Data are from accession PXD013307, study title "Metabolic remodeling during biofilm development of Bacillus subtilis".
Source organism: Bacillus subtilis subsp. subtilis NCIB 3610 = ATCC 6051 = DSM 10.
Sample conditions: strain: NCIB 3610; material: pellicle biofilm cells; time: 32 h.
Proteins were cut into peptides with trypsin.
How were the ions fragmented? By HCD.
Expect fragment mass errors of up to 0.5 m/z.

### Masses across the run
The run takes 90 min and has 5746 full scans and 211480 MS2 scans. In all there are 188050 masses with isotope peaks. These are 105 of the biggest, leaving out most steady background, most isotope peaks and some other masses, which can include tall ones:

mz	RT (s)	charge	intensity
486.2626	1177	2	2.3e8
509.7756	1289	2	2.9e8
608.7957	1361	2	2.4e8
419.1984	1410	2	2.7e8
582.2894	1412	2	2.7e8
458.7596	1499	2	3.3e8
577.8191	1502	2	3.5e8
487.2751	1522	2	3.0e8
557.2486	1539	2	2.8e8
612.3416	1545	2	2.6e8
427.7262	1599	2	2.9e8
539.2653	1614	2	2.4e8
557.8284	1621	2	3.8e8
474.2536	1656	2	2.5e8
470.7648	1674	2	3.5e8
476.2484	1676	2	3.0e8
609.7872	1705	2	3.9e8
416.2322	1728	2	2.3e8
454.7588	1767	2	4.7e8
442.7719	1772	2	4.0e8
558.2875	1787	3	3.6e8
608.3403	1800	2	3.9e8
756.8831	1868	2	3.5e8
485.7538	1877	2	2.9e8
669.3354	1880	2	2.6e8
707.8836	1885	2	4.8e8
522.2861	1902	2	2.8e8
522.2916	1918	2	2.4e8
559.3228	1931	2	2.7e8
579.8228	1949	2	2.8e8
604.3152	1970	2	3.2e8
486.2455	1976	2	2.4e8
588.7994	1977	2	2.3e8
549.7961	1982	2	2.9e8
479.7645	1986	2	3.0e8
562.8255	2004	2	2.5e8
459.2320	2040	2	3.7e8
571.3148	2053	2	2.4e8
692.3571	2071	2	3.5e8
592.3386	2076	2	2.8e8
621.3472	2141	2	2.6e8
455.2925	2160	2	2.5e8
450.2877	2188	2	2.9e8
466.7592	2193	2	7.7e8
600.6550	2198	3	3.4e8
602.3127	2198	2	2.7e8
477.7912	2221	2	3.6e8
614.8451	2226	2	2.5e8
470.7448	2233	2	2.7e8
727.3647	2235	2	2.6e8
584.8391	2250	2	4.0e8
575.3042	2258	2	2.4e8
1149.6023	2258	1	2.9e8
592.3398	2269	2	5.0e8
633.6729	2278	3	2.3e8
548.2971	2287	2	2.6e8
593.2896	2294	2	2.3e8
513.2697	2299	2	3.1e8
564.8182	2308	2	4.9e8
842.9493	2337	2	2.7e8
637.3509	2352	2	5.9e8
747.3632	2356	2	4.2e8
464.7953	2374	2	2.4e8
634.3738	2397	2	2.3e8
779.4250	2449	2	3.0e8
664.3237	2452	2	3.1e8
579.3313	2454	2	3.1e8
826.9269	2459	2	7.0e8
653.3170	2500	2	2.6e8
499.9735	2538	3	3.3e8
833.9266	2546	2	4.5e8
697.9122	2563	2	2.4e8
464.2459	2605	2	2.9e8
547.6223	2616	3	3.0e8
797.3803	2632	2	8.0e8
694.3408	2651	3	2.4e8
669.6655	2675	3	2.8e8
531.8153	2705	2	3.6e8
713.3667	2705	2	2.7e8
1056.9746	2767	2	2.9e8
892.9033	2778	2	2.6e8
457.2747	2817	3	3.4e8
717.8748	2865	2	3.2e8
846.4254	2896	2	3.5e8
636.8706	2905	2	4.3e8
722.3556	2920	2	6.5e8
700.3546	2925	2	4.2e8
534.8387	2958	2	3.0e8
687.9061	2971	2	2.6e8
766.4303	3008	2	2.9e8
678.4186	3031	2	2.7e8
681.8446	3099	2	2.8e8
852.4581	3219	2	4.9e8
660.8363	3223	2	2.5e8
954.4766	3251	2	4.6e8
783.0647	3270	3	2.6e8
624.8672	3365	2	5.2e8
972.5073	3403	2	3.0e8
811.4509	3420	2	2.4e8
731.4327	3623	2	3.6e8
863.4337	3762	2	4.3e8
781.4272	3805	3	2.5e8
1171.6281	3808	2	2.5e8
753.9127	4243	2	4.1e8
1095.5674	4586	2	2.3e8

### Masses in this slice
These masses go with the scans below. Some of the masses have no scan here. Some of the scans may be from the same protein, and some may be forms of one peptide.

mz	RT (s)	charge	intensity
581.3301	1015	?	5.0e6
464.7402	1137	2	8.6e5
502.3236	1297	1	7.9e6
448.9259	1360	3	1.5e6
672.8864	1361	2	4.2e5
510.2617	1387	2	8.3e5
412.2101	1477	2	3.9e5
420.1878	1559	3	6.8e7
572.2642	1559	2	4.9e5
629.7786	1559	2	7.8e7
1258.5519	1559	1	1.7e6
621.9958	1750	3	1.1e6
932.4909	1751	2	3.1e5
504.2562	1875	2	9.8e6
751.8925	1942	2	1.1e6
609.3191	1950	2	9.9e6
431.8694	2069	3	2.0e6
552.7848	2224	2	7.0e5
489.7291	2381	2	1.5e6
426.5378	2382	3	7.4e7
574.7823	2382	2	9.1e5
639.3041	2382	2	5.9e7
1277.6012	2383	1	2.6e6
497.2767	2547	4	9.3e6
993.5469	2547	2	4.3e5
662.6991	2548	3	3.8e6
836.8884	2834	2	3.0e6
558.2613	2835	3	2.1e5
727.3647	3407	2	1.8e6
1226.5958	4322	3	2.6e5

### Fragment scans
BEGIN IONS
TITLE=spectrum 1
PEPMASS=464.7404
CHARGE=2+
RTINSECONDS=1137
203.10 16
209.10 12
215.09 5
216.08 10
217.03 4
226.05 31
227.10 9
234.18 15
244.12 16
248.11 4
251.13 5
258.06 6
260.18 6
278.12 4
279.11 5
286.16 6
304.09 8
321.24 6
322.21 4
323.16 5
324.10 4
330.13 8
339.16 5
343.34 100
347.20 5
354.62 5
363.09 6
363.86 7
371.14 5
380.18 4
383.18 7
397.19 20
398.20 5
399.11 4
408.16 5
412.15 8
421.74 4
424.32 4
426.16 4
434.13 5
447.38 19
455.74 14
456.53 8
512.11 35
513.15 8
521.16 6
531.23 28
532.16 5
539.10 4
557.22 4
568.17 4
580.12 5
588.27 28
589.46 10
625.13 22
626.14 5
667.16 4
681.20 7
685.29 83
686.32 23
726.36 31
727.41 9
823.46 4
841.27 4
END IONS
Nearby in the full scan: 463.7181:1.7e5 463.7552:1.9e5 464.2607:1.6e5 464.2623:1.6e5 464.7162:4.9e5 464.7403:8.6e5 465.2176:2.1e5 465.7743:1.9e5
Fragment ions: 260.18 y2 +IK, 347.20 y3 +S, 434.13 y4 +S, 531.23 y5 +P, 588.27 y6 +G, 685.29 y7 +P, 343.34 y7²⁺, 244.12 b2 +EN, 330.13 y3-NH3, 226.05 b2-H2O, 323.16 b3-H2O, 380.18 b4-H2O, 216.08 a2, 455.74 prec-H2O²⁺, 532.16 y5 13C, 589.46 y6 13C, 686.32 y7 13C
Sequence: ENPGPSSIK (confidence 99%)

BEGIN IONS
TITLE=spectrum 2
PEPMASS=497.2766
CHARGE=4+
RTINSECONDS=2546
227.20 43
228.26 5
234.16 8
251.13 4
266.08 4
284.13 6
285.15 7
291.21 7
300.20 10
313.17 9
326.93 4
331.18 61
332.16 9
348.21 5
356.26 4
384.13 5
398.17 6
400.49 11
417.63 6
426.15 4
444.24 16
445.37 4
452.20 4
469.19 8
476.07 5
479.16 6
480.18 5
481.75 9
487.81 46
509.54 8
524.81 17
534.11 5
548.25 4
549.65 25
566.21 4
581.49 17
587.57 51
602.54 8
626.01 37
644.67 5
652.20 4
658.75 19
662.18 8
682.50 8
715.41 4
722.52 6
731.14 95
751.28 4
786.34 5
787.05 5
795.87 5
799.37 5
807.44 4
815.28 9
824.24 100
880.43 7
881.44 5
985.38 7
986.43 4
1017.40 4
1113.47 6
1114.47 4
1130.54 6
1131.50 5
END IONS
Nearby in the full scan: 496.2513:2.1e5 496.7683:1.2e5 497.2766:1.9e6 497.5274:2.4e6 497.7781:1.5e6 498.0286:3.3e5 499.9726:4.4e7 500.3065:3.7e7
Fragment ions: 234.16 y2 +SK, 331.18 y3 +P, 444.24 y4 +L, 581.49 y5 +H, 291.21 y5²⁺, 799.37 y7 +FA, 400.49 y7²⁺, 1113.47 y10 +QAD, 626.01 y11²⁺ +H, 682.50 y12²⁺ +L, 731.14 y13²⁺ +P, 487.81 y13³⁺, 824.24 y15²⁺ +GE, 549.65 y15³⁺, 880.43 y16²⁺ +I, 587.57 y16³⁺, 227.20 b2 +LI, 313.17 y3-H2O, 481.75 y13-H2O³⁺, 524.81 y14-H2O³⁺, 658.75 b12-H2O²⁺, 445.37 y4 13C, 1114.47 y10 13C
Sequence: LIIGEPLHQADFAHLPSK (confidence 99%)

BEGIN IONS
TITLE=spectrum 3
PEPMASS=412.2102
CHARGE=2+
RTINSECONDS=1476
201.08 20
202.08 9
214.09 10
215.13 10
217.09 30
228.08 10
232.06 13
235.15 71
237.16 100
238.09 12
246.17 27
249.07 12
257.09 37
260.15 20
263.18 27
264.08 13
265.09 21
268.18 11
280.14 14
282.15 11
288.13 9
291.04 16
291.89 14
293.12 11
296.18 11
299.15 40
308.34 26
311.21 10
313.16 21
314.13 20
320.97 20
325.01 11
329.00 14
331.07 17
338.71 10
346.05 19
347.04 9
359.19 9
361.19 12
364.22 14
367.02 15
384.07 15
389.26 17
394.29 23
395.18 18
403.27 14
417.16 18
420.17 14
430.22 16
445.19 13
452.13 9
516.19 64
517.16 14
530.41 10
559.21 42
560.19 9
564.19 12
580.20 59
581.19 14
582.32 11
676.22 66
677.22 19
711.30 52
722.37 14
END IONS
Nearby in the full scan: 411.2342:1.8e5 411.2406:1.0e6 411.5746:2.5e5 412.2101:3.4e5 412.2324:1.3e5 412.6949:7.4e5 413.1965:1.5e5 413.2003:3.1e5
Fragment ions: 260.15 y2 +LK, 331.07 y3 +A, 445.19 y4 +N, 516.19 y5 +A, 676.22 y6 +C[Carbamidomethyl], 564.19 b5, 313.16 y3-H2O, 403.27 prec-H2O²⁺, 517.16 y5 13C
Sequence: FC[Carbamidomethyl]ANALK (confidence 99%)

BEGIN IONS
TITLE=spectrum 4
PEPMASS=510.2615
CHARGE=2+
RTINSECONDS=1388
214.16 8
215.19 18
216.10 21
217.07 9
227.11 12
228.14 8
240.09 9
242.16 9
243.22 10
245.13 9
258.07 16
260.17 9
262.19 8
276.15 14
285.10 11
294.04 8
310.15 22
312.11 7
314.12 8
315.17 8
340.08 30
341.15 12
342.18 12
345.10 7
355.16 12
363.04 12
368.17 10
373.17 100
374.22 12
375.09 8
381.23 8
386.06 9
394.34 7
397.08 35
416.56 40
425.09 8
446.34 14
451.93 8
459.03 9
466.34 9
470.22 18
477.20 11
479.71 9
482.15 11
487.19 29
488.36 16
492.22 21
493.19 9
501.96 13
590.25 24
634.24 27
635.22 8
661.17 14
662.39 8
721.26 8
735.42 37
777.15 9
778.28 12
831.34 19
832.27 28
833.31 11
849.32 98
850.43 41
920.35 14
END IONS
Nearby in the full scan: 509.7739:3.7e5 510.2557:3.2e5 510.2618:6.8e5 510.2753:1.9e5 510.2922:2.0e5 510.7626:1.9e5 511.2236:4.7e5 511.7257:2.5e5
Fragment ions: 276.15 y2 +EK, 373.17 y3 +P, 487.19 y4 +N, 634.24 y5 +F, 735.42 y6 +T, 849.32 y7 +N, 425.09 y7²⁺, 285.10 b3 +AVN, 386.06 b4 +T, 258.07 y2-H2O, 355.16 y3-H2O, 470.22 y4-NH3, 831.34 y7-H2O, 368.17 b4-H2O or y6²⁺, 374.22 y3 13C, 635.22 y5 13C, 850.43 y7 13C
Sequence: AVNTFNPEK (confidence 99%)

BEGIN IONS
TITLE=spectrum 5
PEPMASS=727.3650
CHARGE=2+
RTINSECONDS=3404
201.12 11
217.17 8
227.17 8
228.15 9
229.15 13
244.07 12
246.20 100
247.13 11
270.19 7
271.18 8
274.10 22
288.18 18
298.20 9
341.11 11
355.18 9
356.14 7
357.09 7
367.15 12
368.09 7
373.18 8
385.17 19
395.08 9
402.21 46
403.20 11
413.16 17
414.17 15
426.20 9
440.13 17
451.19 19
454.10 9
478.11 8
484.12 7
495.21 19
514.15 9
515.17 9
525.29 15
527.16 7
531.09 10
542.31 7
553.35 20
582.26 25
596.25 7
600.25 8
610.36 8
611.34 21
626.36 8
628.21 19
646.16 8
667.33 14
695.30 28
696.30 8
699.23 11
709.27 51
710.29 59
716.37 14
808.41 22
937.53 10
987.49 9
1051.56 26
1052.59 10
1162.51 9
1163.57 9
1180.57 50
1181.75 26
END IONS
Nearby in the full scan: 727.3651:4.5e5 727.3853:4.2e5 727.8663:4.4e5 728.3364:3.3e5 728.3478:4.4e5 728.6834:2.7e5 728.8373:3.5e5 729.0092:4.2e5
Fragment ions: 288.18 y2 +LR, 451.19 y3 +Y, 582.26 y4 +M, 695.30 y5 +L, 808.41 y6 +I, 937.53 y7 +E, 1051.56 y8 +N, 1180.57 y9 +E, 274.10 b2 +C[Carbamidomethyl]I, 646.16 b5 +ENE, 270.19 y2-H2O, 271.18 y2-NH3, 1162.51 y9-H2O, 1163.57 y9-NH3, 385.17 b3-H2O, 628.21 b5-H2O, 246.20 a2, 696.30 y5 13C, 1052.59 y8 13C, 1181.75 y9 13C
Sequence: C[Carbamidomethyl]IENEILMYLR (confidence 99%)

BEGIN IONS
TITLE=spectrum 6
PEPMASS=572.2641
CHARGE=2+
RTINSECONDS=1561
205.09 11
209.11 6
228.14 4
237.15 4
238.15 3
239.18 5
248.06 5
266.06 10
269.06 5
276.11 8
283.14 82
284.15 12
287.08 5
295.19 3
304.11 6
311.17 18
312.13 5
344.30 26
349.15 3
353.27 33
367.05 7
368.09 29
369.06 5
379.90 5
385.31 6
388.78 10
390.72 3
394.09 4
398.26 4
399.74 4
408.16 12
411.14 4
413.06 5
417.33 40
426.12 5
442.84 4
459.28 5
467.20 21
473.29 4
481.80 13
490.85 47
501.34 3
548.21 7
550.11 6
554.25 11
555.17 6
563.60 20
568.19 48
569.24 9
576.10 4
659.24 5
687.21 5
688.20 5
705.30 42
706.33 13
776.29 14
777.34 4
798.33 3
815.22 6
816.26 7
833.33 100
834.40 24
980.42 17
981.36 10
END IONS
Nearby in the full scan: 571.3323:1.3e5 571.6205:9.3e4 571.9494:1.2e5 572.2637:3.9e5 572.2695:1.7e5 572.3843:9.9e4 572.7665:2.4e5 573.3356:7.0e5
Fragment ions: 304.11 y2 +ER, 467.20 y3 +Y, 568.19 y4 +T, 705.30 y5 +H, 353.27 y5²⁺, 776.29 y6 +A, 388.78 y6²⁺, 833.33 y7 +G, 417.33 y7²⁺, 980.42 y8 +F, 490.85 y8²⁺, 311.17 b2 +YF, 368.09 b3 +G, 287.08 y2-NH3, 687.21 y5-H2O, 344.30 y5-H2O²⁺, 816.26 y7-NH3, 408.16 y7-H2O²⁺, 481.80 y8-H2O²⁺, 659.24 b6-H2O, 283.14 a2, 411.14 a4, 548.21 a5, 369.06 b3 13C, 569.24 y4 13C, 706.33 y5 13C, 777.34 y6 13C, 834.40 y7 13C, 981.36 y8 13C
Sequence: YFGAHTYER (confidence 99%)

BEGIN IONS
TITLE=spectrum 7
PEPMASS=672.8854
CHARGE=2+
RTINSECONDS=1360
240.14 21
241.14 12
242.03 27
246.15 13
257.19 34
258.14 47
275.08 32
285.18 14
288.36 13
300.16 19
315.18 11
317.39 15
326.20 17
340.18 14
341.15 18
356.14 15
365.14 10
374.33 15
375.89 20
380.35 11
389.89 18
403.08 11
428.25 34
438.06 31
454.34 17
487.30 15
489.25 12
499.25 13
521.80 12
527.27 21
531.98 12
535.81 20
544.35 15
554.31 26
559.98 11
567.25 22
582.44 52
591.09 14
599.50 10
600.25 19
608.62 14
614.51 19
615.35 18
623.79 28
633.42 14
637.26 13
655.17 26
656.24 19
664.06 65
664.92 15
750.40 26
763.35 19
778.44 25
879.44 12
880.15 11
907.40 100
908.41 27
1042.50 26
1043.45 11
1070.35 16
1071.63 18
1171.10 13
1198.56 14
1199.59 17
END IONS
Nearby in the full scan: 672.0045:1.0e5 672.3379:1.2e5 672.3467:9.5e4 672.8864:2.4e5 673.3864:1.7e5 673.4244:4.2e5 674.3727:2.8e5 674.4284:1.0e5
Fragment ions: 275.08 y2 +QK, 438.06 y3 +Y, 567.25 y4 +E, 763.35 y6 +PV, 285.18 b2 +RK, 582.44 b5 +PSL, 778.44 b7 +PV, 907.40 b8 +E, 1070.35 b9 +Y, 1198.56 b10 +Q, 258.14 y2-NH3, 365.14 b3-NH3, 257.19 a2, 1042.50 y9-H2O or a9, 664.06 prec-H2O²⁺, 908.41 b8 13C
Sequence: RKPSLPVEYQK (confidence 99%)

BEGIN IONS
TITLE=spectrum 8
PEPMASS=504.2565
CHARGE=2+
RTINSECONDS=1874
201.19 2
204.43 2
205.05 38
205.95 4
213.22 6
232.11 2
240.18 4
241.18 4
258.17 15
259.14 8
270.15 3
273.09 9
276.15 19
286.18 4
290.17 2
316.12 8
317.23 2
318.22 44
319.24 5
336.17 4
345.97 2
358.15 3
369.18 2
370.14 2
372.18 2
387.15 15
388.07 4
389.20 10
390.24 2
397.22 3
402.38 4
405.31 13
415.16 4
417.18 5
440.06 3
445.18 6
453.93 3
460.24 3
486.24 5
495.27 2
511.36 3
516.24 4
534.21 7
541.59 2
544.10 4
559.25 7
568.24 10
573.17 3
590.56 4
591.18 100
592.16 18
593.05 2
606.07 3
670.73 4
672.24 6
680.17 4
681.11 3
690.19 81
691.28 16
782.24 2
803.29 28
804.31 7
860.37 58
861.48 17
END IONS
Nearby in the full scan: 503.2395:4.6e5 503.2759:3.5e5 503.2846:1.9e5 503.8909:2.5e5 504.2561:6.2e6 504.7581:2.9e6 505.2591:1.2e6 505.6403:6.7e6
Fragment ions: 276.15 y2 +EK, 405.31 y3 +E, 534.21 y4 +E, 591.18 y5 +G, 690.19 y6 +V, 803.29 y7 +L, 860.37 y8 +G, 205.05 b2 +FG, 318.22 b3 +L, 417.18 b4 +V, 258.17 y2-H2O, 387.15 y3-H2O, 516.24 y4-H2O, 573.17 y5-H2O, 672.24 y6-H2O, 389.20 a4, 592.16 y5 13C, 691.28 y6 13C, 804.31 y7 13C
Sequence: FGLVGEEEK (confidence 99%)

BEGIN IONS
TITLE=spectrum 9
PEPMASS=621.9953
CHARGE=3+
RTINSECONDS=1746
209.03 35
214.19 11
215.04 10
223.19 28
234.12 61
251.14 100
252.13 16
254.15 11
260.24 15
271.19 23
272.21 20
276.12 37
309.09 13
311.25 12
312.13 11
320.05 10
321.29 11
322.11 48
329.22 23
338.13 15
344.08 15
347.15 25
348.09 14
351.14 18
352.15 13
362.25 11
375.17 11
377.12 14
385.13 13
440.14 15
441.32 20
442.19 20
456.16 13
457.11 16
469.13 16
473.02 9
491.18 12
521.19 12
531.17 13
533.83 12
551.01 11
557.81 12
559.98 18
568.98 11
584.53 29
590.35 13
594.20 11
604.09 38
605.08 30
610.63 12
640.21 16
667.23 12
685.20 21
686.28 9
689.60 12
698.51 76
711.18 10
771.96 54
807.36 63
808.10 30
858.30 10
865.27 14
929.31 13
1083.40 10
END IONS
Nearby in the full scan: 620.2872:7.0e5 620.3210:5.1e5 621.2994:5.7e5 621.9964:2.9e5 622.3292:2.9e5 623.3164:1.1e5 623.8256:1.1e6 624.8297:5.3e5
Relative to scan 1, the neutral mass is about 935.50 Da heavier. The peaks in common include that scan's y2, y3, y5 and y7.
Fragment ions: 260.24 y2 +IK, 347.15 y3 +S, 531.17 y5 +PS, 685.20 y7 +PG, 698.51 y13²⁺, 771.96 y14²⁺ +F, 807.36 y15²⁺ +A, 584.53 y16³⁺ +H, 251.14 b2 +IH, 322.11 b3 +A, 469.13 b4 +F, 590.35 b10²⁺, 329.22 y3-H2O, 667.23 b12²⁺ or y7-H2O, 686.28 y7 13C
Sequence: IHAFPVDRENPGPSSIK (confidence 90%)

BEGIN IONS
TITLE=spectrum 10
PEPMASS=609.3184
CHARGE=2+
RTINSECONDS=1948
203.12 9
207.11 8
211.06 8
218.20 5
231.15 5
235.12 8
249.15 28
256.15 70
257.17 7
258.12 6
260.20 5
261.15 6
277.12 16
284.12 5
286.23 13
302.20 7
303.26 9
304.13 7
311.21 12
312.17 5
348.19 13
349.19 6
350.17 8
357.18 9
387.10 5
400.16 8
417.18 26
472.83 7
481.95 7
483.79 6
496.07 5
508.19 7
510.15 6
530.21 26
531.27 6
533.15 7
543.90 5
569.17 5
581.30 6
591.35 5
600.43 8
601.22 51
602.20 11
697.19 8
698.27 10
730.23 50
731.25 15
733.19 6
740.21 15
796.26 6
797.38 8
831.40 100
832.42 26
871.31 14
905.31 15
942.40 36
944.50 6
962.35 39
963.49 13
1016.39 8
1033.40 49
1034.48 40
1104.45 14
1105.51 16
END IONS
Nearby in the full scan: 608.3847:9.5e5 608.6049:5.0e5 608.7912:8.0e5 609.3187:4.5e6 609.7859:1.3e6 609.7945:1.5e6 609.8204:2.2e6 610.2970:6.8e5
Fragment ions: 303.26 y2 +QR, 417.18 y3 +N, 530.21 y4 +L, 601.22 y5 +A, 730.23 y6 +E, 831.40 y7 +T, 962.35 y8 +M, 1033.40 y9 +A, 1104.45 y10 +A, 256.15 b3 +LAA, 387.10 b4 +M, 400.16 y3-NH3, 944.50 y8-H2O, 1016.39 y9-NH3, 531.27 y4 13C, 602.20 y5 13C, 731.25 y6 13C, 832.42 y7 13C, 963.49 y8 13C, 1034.48 y9 13C
Sequence: LAAMTEALNQR (confidence 99%)

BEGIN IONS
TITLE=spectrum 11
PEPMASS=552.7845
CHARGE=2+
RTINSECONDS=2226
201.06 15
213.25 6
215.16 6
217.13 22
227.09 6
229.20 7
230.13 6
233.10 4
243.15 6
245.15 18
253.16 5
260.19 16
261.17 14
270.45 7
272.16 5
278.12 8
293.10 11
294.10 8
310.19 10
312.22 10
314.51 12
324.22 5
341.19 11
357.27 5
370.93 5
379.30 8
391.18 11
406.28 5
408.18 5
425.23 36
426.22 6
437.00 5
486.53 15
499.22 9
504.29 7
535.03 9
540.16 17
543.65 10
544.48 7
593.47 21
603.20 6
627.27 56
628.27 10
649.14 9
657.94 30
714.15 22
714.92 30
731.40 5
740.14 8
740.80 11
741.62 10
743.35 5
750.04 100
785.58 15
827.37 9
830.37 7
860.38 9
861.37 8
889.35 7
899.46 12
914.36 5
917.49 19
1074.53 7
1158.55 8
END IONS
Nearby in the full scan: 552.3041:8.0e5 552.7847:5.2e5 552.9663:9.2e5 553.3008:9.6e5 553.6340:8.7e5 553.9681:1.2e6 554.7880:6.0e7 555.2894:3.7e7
Fragment ions: 278.12 y2 +MK, 391.18 y3 +L, 504.29 y4 +L, 603.20 y5 +V, 731.40 y6 +Q, 860.38 y7 +E, 245.15 b2 +DE, 714.15 b6, 827.37 b7 +L, 260.19 y2-H2O, 227.09 b2-H2O, 217.13 a2, 543.65 prec-H2O²⁺
Sequence: DEEQVLLMK (confidence 99%)

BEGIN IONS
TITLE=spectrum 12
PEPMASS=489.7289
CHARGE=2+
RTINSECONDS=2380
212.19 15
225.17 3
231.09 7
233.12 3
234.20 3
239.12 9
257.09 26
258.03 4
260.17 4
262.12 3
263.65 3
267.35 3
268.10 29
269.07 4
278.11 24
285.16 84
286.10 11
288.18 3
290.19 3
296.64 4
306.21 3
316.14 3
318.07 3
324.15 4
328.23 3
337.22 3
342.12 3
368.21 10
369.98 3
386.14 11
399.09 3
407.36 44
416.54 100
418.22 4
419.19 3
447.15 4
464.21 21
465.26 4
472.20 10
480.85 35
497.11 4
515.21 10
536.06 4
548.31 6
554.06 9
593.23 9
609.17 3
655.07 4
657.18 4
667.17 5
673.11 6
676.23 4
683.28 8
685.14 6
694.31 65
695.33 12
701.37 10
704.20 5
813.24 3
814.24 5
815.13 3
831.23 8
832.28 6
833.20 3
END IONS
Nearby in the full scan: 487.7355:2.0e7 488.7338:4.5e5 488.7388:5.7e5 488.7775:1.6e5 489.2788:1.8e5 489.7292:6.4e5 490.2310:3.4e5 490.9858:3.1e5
Fragment ions: 278.11 y2 +MK, 464.21 y3 +W, 593.23 y4 +E, 694.31 y5 +T, 831.23 y6 +H, 285.16 b2 +FH, 386.14 b3 +T, 515.21 b4 +E, 701.37 b5 +W, 260.17 y2-H2O, 447.15 y3-NH3, 676.23 y5-H2O, 813.24 y6-H2O, 407.36 y6-H2O²⁺, 268.10 b2-NH3, 368.21 b3-H2O, 497.11 b4-H2O, 683.28 b5-H2O, 257.09 a2, 416.54 y6²⁺ or b6²⁺, 480.85 prec-H2O²⁺, 465.26 y3 13C, 695.33 y5 13C
Sequence: FHTEWMK (confidence 99%)

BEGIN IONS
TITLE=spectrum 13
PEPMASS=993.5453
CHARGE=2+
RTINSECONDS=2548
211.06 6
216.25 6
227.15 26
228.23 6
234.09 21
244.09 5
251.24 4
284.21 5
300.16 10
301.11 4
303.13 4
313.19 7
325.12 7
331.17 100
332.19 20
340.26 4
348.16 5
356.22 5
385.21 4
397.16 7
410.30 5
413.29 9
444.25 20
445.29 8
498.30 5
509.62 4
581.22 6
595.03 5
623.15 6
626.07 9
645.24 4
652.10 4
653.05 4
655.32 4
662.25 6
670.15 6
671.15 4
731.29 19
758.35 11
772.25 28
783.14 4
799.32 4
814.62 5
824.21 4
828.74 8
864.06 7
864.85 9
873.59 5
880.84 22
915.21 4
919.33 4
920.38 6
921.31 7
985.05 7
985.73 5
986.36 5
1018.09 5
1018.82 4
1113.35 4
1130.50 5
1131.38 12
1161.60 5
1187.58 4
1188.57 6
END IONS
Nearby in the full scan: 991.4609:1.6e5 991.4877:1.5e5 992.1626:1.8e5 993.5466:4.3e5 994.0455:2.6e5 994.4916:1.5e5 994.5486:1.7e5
Same neutral mass as scan 2, at another charge and at about the same time. Shared peaks include that scan's y2, y3, y4, y5, y7, y11²⁺, y13²⁺ and y16²⁺.
Fragment ions: 234.09 y2 +SK, 331.17 y3 +P, 444.25 y4 +L, 581.22 y5 +H, 799.32 y7 +FA, 626.07 y11²⁺, 731.29 y13²⁺ +PL, 880.84 y16²⁺ +IGE, 227.15 b2 +LI, 340.26 b3 +I, 397.16 b4 +G, 873.59 b8, 1187.58 b11 +QAD, 313.19 y3-H2O, 498.30 a5, 445.29 y4 13C
Sequence: LIIGEPLHQADFAHLPSK (confidence 99%)

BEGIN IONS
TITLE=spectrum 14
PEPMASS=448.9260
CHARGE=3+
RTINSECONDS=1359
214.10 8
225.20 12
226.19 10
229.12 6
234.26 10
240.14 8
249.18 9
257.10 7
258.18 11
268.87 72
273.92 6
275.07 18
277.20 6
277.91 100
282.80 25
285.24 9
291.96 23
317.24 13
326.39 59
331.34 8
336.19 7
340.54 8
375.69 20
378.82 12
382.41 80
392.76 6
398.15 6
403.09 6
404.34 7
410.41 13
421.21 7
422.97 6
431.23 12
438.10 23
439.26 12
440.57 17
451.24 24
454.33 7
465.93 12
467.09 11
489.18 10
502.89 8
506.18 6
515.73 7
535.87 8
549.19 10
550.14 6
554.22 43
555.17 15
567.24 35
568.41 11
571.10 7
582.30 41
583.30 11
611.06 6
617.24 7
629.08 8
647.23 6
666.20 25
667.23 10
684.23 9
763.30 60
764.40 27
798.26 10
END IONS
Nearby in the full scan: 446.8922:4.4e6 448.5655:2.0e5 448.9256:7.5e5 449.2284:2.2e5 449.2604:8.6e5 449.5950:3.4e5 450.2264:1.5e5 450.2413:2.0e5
Same neutral mass as scan 7, in a different charge state and at about the same time. The peaks in common include scan 7's b2, b5, y2, y3, y4 and y6.
Fragment ions: 275.07 y2 +QK, 438.10 y3 +Y, 567.24 y4 +E, 666.20 y5 +V, 763.30 y6 +P, 382.41 y6²⁺, 285.24 b2 +RK, 582.30 b5 +PSL, 454.33 b8²⁺ +PVE, 535.87 b9²⁺ +Y, 421.21 y3-NH3, 549.19 y4-H2O, 568.41 y4 13C, 583.30 b5 13C, 667.23 y5 13C, 764.40 y6 13C
Sequence: RKPSLPVEYQK (confidence 99%)

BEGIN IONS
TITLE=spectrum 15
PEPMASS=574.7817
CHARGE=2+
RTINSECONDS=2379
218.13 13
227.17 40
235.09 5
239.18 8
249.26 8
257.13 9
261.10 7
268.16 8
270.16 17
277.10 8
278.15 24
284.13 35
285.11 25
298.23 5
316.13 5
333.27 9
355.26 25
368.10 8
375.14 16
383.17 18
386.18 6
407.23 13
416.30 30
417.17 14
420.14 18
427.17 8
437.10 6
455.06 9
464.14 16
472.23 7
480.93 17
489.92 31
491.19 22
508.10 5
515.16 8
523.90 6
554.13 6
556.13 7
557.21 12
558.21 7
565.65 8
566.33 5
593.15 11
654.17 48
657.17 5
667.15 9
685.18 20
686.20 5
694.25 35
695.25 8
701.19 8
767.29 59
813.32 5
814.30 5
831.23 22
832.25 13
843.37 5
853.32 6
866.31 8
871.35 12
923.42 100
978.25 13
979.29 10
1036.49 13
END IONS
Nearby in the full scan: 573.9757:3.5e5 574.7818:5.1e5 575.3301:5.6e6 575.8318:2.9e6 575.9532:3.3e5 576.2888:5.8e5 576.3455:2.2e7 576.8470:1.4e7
Against scan 12, this peptide measures about 170.11 Da heavier. The two peak together, so the shorter may have broken off the longer in the ion source. The peaks in common include scan 12's y2, y3, y4, y5 and y6. Moved by the same mass: scan 12's b2 to 455.06 (b4 here), b3 to 556.13 (b5 here), b4 to 685.18 (b6 here), b5 to 871.35 (b7 here).
Fragment ions: 278.15 y2 +MK, 464.14 y3 +W, 593.15 y4 +E, 694.25 y5 +T, 831.23 y6 +H, 416.30 y6²⁺, 978.25 y7 +F, 489.92 y7²⁺, 455.06 b4, 556.13 b5 +T, 685.18 b6 +E, 871.35 b7 +W, 261.10 y2-NH3, 813.32 y6-H2O, 407.23 y6-H2O²⁺, 437.10 b4-H2O, 667.15 b6-H2O, 853.32 b7-H2O, 657.17 a6, 843.37 a7, 427.17 a4 or b7-H2O²⁺, 565.65 prec-H2O²⁺, 686.20 b6 13C, 695.25 y5 13C, 832.25 y6 13C, 979.29 y7 13C
Sequence: GIFHTEWMK (confidence 99%)

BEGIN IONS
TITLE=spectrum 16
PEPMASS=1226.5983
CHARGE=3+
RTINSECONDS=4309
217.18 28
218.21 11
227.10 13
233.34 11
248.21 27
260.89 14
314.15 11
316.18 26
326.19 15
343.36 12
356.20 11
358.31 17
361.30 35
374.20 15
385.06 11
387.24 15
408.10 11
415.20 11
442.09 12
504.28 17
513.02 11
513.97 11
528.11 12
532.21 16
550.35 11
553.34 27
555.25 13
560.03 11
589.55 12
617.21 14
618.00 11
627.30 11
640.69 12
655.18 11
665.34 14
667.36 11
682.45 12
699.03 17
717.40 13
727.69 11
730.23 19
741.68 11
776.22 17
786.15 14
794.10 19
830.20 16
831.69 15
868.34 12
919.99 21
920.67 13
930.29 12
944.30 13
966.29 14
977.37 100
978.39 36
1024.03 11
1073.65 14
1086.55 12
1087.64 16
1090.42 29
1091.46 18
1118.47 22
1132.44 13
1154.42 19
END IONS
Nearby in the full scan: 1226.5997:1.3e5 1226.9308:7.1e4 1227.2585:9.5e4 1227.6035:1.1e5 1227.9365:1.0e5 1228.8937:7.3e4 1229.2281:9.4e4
Fragment ions: 248.21 y2 +TK, 361.30 y3 +I, 977.37 y9, 1090.42 y10 +L, 1073.65 y20²⁺, 217.18 b2 +SE, 316.18 b3 +V, 550.35 b5 +SF, 665.34 b6 +D, 794.10 b7 +E, 1118.47 b10 +PLN, 1087.64 b19²⁺, 385.06 b4-H2O, 532.21 b5-H2O, 776.22 b7-H2O, 978.39 y9 13C, 1091.46 y10 13C
Sequence: SEVSFDEPLNIDWDGNELLLSDVLGTDDDIITK (confidence 90%)

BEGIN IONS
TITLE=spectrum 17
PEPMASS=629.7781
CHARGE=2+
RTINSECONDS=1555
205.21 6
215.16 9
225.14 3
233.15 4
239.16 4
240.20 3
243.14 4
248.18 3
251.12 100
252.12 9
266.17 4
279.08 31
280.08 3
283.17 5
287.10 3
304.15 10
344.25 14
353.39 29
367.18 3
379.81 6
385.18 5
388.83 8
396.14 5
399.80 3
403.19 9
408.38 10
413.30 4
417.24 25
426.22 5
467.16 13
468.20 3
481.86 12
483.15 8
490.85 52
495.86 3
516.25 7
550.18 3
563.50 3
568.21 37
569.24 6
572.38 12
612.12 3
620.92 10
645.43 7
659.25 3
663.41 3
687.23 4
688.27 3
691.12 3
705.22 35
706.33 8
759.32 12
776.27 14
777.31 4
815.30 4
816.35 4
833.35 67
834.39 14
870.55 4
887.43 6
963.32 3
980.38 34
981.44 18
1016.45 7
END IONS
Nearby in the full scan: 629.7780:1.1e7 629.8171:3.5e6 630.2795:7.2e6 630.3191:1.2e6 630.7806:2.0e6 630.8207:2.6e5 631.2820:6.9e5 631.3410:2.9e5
Relative to scan 6, this peptide measures about 115.03 Da heavier. The two peak together, so the shorter may have broken off the longer in the ion source. Shared peaks include scan 6's y4, y5, y5²⁺, y6, y7, y7²⁺, y8 and y8²⁺. Shifted by that mass: that scan's b2 to 426.22 (b3 here), b3 to 483.15 (b4 here).
Fragment ions: 304.15 y2 +ER, 467.16 y3 +Y, 568.21 y4 +T, 705.22 y5 +H, 353.39 y5²⁺, 776.27 y6 +A, 833.35 y7 +G, 417.24 y7²⁺, 980.38 y8 +F, 490.85 y8²⁺, 572.38 y9²⁺ +Y, 279.08 b2 +DY, 426.22 b3 +F, 483.15 b4 +G, 287.10 y2-NH3, 550.18 y4-H2O, 687.23 y5-H2O, 344.25 y5-H2O²⁺, 759.32 y6-NH3, 815.30 y7-H2O, 816.35 y7-NH3, 408.38 y7-H2O²⁺, 963.32 y8-NH3, 481.86 y8-H2O²⁺, 251.12 a2, 620.92 prec-H2O²⁺, 468.20 y3 13C, 569.24 y4 13C, 706.33 y5 13C, 777.31 y6 13C, 834.39 y7 13C, 981.44 y8 13C
Sequence: DYFGAHTYER (confidence 99%)

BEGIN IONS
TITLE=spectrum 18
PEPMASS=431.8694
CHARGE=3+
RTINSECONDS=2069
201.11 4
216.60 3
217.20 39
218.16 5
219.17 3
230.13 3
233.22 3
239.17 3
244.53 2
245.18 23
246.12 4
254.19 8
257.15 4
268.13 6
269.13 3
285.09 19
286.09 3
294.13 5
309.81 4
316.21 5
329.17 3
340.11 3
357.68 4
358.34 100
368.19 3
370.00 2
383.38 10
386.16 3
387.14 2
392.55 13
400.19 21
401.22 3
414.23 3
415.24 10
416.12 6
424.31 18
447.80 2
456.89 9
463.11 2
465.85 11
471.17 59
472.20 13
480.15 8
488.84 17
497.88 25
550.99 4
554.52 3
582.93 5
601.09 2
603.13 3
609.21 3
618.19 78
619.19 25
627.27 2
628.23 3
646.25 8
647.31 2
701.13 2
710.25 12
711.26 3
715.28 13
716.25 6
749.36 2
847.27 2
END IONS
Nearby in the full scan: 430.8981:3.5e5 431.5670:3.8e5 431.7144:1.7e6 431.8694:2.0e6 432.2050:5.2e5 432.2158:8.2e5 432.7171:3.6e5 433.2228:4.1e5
Fragment ions: 294.13 y2 +M[Oxidation]K, 480.15 y3 +W, 609.21 y4 +E, 710.25 y5 +T, 847.27 y6 +H, 424.31 y6²⁺, 497.88 y7²⁺ +F, 582.93 y9²⁺ +GI, 415.24 y6-H2O²⁺, 488.84 y7-H2O²⁺, 711.26 y5 13C
Sequence: EGIFHTEWM[Oxidation]K (confidence 90%)

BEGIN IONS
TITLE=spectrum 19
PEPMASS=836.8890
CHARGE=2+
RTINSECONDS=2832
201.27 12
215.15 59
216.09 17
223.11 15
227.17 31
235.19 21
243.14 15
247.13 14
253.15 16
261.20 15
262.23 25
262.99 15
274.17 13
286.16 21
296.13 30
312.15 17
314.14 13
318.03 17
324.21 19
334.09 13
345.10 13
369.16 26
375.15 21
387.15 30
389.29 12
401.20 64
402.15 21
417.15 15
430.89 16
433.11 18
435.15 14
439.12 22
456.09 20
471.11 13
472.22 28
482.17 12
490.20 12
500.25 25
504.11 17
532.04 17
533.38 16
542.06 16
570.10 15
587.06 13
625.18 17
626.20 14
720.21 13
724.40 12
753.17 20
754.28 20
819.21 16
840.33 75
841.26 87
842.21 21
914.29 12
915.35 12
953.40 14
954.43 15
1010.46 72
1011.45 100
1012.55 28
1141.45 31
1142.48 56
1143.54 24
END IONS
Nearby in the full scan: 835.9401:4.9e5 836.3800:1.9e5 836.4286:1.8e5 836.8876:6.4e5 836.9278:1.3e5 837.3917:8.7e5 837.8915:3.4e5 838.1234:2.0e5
Fragment ions: 262.23 y2 +SR, 375.15 y3 +I, 625.18 y5 +SY, 840.33 y7 +SQ, 953.40 y8 +I, 1010.46 y9 +G, 1141.45 y10 +M, 215.15 b2 +DV, 286.16 b3 +A, 401.20 b4 +D, 532.04 b5 +M, 720.21 b7 +MG, 504.11 a5, 402.15 b4 13C
Sequence: DVADMMGISQSYISR (confidence 99%)

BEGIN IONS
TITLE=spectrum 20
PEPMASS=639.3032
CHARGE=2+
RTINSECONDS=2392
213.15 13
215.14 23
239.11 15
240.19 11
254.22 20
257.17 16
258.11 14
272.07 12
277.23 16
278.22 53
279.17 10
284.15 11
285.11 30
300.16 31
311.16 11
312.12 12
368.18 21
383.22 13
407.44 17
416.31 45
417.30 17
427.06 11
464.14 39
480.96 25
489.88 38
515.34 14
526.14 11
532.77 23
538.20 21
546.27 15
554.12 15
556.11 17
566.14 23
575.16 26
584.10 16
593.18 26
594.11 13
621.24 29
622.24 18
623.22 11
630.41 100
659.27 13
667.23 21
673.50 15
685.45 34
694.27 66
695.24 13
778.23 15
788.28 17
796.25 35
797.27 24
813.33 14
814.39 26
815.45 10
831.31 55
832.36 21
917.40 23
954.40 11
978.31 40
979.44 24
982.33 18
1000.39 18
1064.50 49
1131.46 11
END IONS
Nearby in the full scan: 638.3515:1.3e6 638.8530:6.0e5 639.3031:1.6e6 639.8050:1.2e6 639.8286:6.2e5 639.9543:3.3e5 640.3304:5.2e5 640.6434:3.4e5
Compared with scan 18, this peptide measures about 15.99 Da lighter. Shifted by that mass: scan 18's y2 to 278.22, y3 to 464.14, y4 to 593.18, y5 to 694.27, y6 to 831.31.
Fragment ions: 278.22 y2 +MK, 464.14 y3 +W, 593.18 y4 +E, 694.27 y5 +T, 831.31 y6 +H, 416.31 y6²⁺, 978.31 y7 +F, 489.88 y7²⁺, 546.27 y8²⁺ +I, 300.16 b3 +EGI, 584.10 b5 +FH, 685.45 b6 +T, 814.39 b7 +E, 1000.39 b8 +W, 1131.46 b9 +M, 813.33 y6-H2O, 667.23 b6-H2O, 796.25 b7-H2O, 982.33 b8-H2O, 272.07 a3, 575.16 y4-H2O or y9²⁺, 630.41 prec-H2O²⁺, 594.11 y4 13C, 695.24 y5 13C, 815.45 b7 13C, 832.36 y6 13C, 979.44 y7 13C
Sequence: EGIFHTEWMK (confidence 99%)

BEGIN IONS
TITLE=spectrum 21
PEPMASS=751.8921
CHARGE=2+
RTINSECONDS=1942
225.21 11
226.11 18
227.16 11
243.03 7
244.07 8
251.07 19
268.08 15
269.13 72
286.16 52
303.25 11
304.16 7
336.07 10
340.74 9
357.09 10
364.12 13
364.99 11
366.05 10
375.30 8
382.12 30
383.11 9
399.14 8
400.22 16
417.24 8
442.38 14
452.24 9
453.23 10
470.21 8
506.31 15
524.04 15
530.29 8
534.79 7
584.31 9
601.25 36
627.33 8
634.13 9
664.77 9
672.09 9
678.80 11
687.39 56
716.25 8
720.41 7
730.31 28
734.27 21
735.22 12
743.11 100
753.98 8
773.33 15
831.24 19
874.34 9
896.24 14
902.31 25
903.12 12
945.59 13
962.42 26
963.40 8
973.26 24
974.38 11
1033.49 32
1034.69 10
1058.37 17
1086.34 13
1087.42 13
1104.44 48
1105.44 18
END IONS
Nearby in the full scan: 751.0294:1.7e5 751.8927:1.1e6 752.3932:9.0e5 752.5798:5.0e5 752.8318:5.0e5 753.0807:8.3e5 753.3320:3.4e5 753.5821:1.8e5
Compared with scan 10, the neutral mass is about 285.15 Da heavier. Recurring here: scan 10's y3, y4, y5, y6, y7, y8, y9 and y10.
Fragment ions: 417.24 y3 +NQR, 530.29 y4 +L, 601.25 y5 +A, 730.31 y6 +E, 831.24 y7 +T, 962.42 y8 +M, 1033.49 y9 +A, 1104.44 y10 +A, 687.39 y12²⁺ +RL, 286.16 b2 +ER, 470.21 b4 +LA, 773.33 b7 +AMT, 902.31 b8 +E, 973.26 b9 +A, 1087.42 y10-NH3, 268.08 b2-H2O, 269.13 b2-NH3, 382.12 b3-NH3, 452.24 b4-H2O, 453.23 b4-NH3, 534.79 b10-H2O²⁺, 874.34 a8, 743.11 prec-H2O²⁺, 383.11 b3-NH3 13C, 903.12 b8 13C, 963.40 y8 13C, 974.38 b9 13C, 1034.69 y9 13C, 1105.44 y10 13C
Sequence: ERLAAMTEALNQR (confidence 99%)

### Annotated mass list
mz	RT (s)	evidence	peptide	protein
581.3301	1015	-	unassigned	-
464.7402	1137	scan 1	ENPGPSSIK	plsC
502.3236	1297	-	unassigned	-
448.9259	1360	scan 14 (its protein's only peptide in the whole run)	RKPSLPVEYQK	yxeG (rests on one peptide)
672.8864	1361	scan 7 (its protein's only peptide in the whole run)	RKPSLPVEYQK	yxeG (rests on one peptide)
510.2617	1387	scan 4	AVNTFNPEK	sigE
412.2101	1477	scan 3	FC[Carbamidomethyl]ANALK	plsC
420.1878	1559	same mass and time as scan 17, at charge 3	DYFGAHTYER	gndA (or a close relative)
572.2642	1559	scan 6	YFGAHTYER	gndA (or a close relative)
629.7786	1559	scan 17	DYFGAHTYER	gndA (or a close relative)
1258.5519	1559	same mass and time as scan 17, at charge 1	DYFGAHTYER	gndA (or a close relative)
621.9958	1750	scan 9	IHAFPVDRENPGPSSIK	plsC
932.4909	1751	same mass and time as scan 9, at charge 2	IHAFPVDRENPGPSSIK	plsC
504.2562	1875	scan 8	FGLVGEEEK	sigE
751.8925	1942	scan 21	ERLAAMTEALNQR	plsC
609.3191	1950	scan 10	LAAMTEALNQR	plsC
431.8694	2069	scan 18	EGIFHTEWM[Oxidation]K	gndA
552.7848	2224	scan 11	DEEQVLLMK	sigE
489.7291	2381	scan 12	FHTEWMK	gndA
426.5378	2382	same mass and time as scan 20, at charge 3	EGIFHTEWMK	gndA
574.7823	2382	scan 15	GIFHTEWMK	gndA
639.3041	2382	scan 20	EGIFHTEWMK	gndA
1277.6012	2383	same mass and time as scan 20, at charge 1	EGIFHTEWMK	gndA
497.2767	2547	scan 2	LIIGEPLHQADFAHLPSK	plsC
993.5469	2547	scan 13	LIIGEPLHQADFAHLPSK	plsC
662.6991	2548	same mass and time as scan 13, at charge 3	LIIGEPLHQADFAHLPSK	plsC
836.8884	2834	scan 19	DVADMMGISQSYISR	sigE
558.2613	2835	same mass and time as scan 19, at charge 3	DVADMMGISQSYISR	sigE
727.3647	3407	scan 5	C[Carbamidomethyl]IENEILMYLR	sigE
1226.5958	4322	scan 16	SEVSFDEPLNIDWDGNELLLSDVLGTDDDIITK	sigE

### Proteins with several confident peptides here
- Scans 1, 2, 3, 9, 10, 13 and 21: 6 peptides of 1-acyl-sn-glycerol-3-phosphate acyltransferase (plsC, O07584). These scans cover residues 4-10, 78-94 and 158-188 of its 199 residues.
- Scans 4, 5, 8, 11, 16 and 19: 6 peptides of RNA polymerase sigma-E factor (sigE, P06222). These scans cover residues 42-50, 98-106, 117-127, 134-166, 196-204 and 208-222 of its 239 residues.
- Scans 6, 12, 15, 17, 18 and 20: 5 peptides of 6-phosphogluconate dehydrogenase, NADP(+)-dependent, decarboxylating (gndA, P80859). These scans cover residues 447-456 and 460-469 of its 469 residues. 2 of the peptides could also come from a close relative.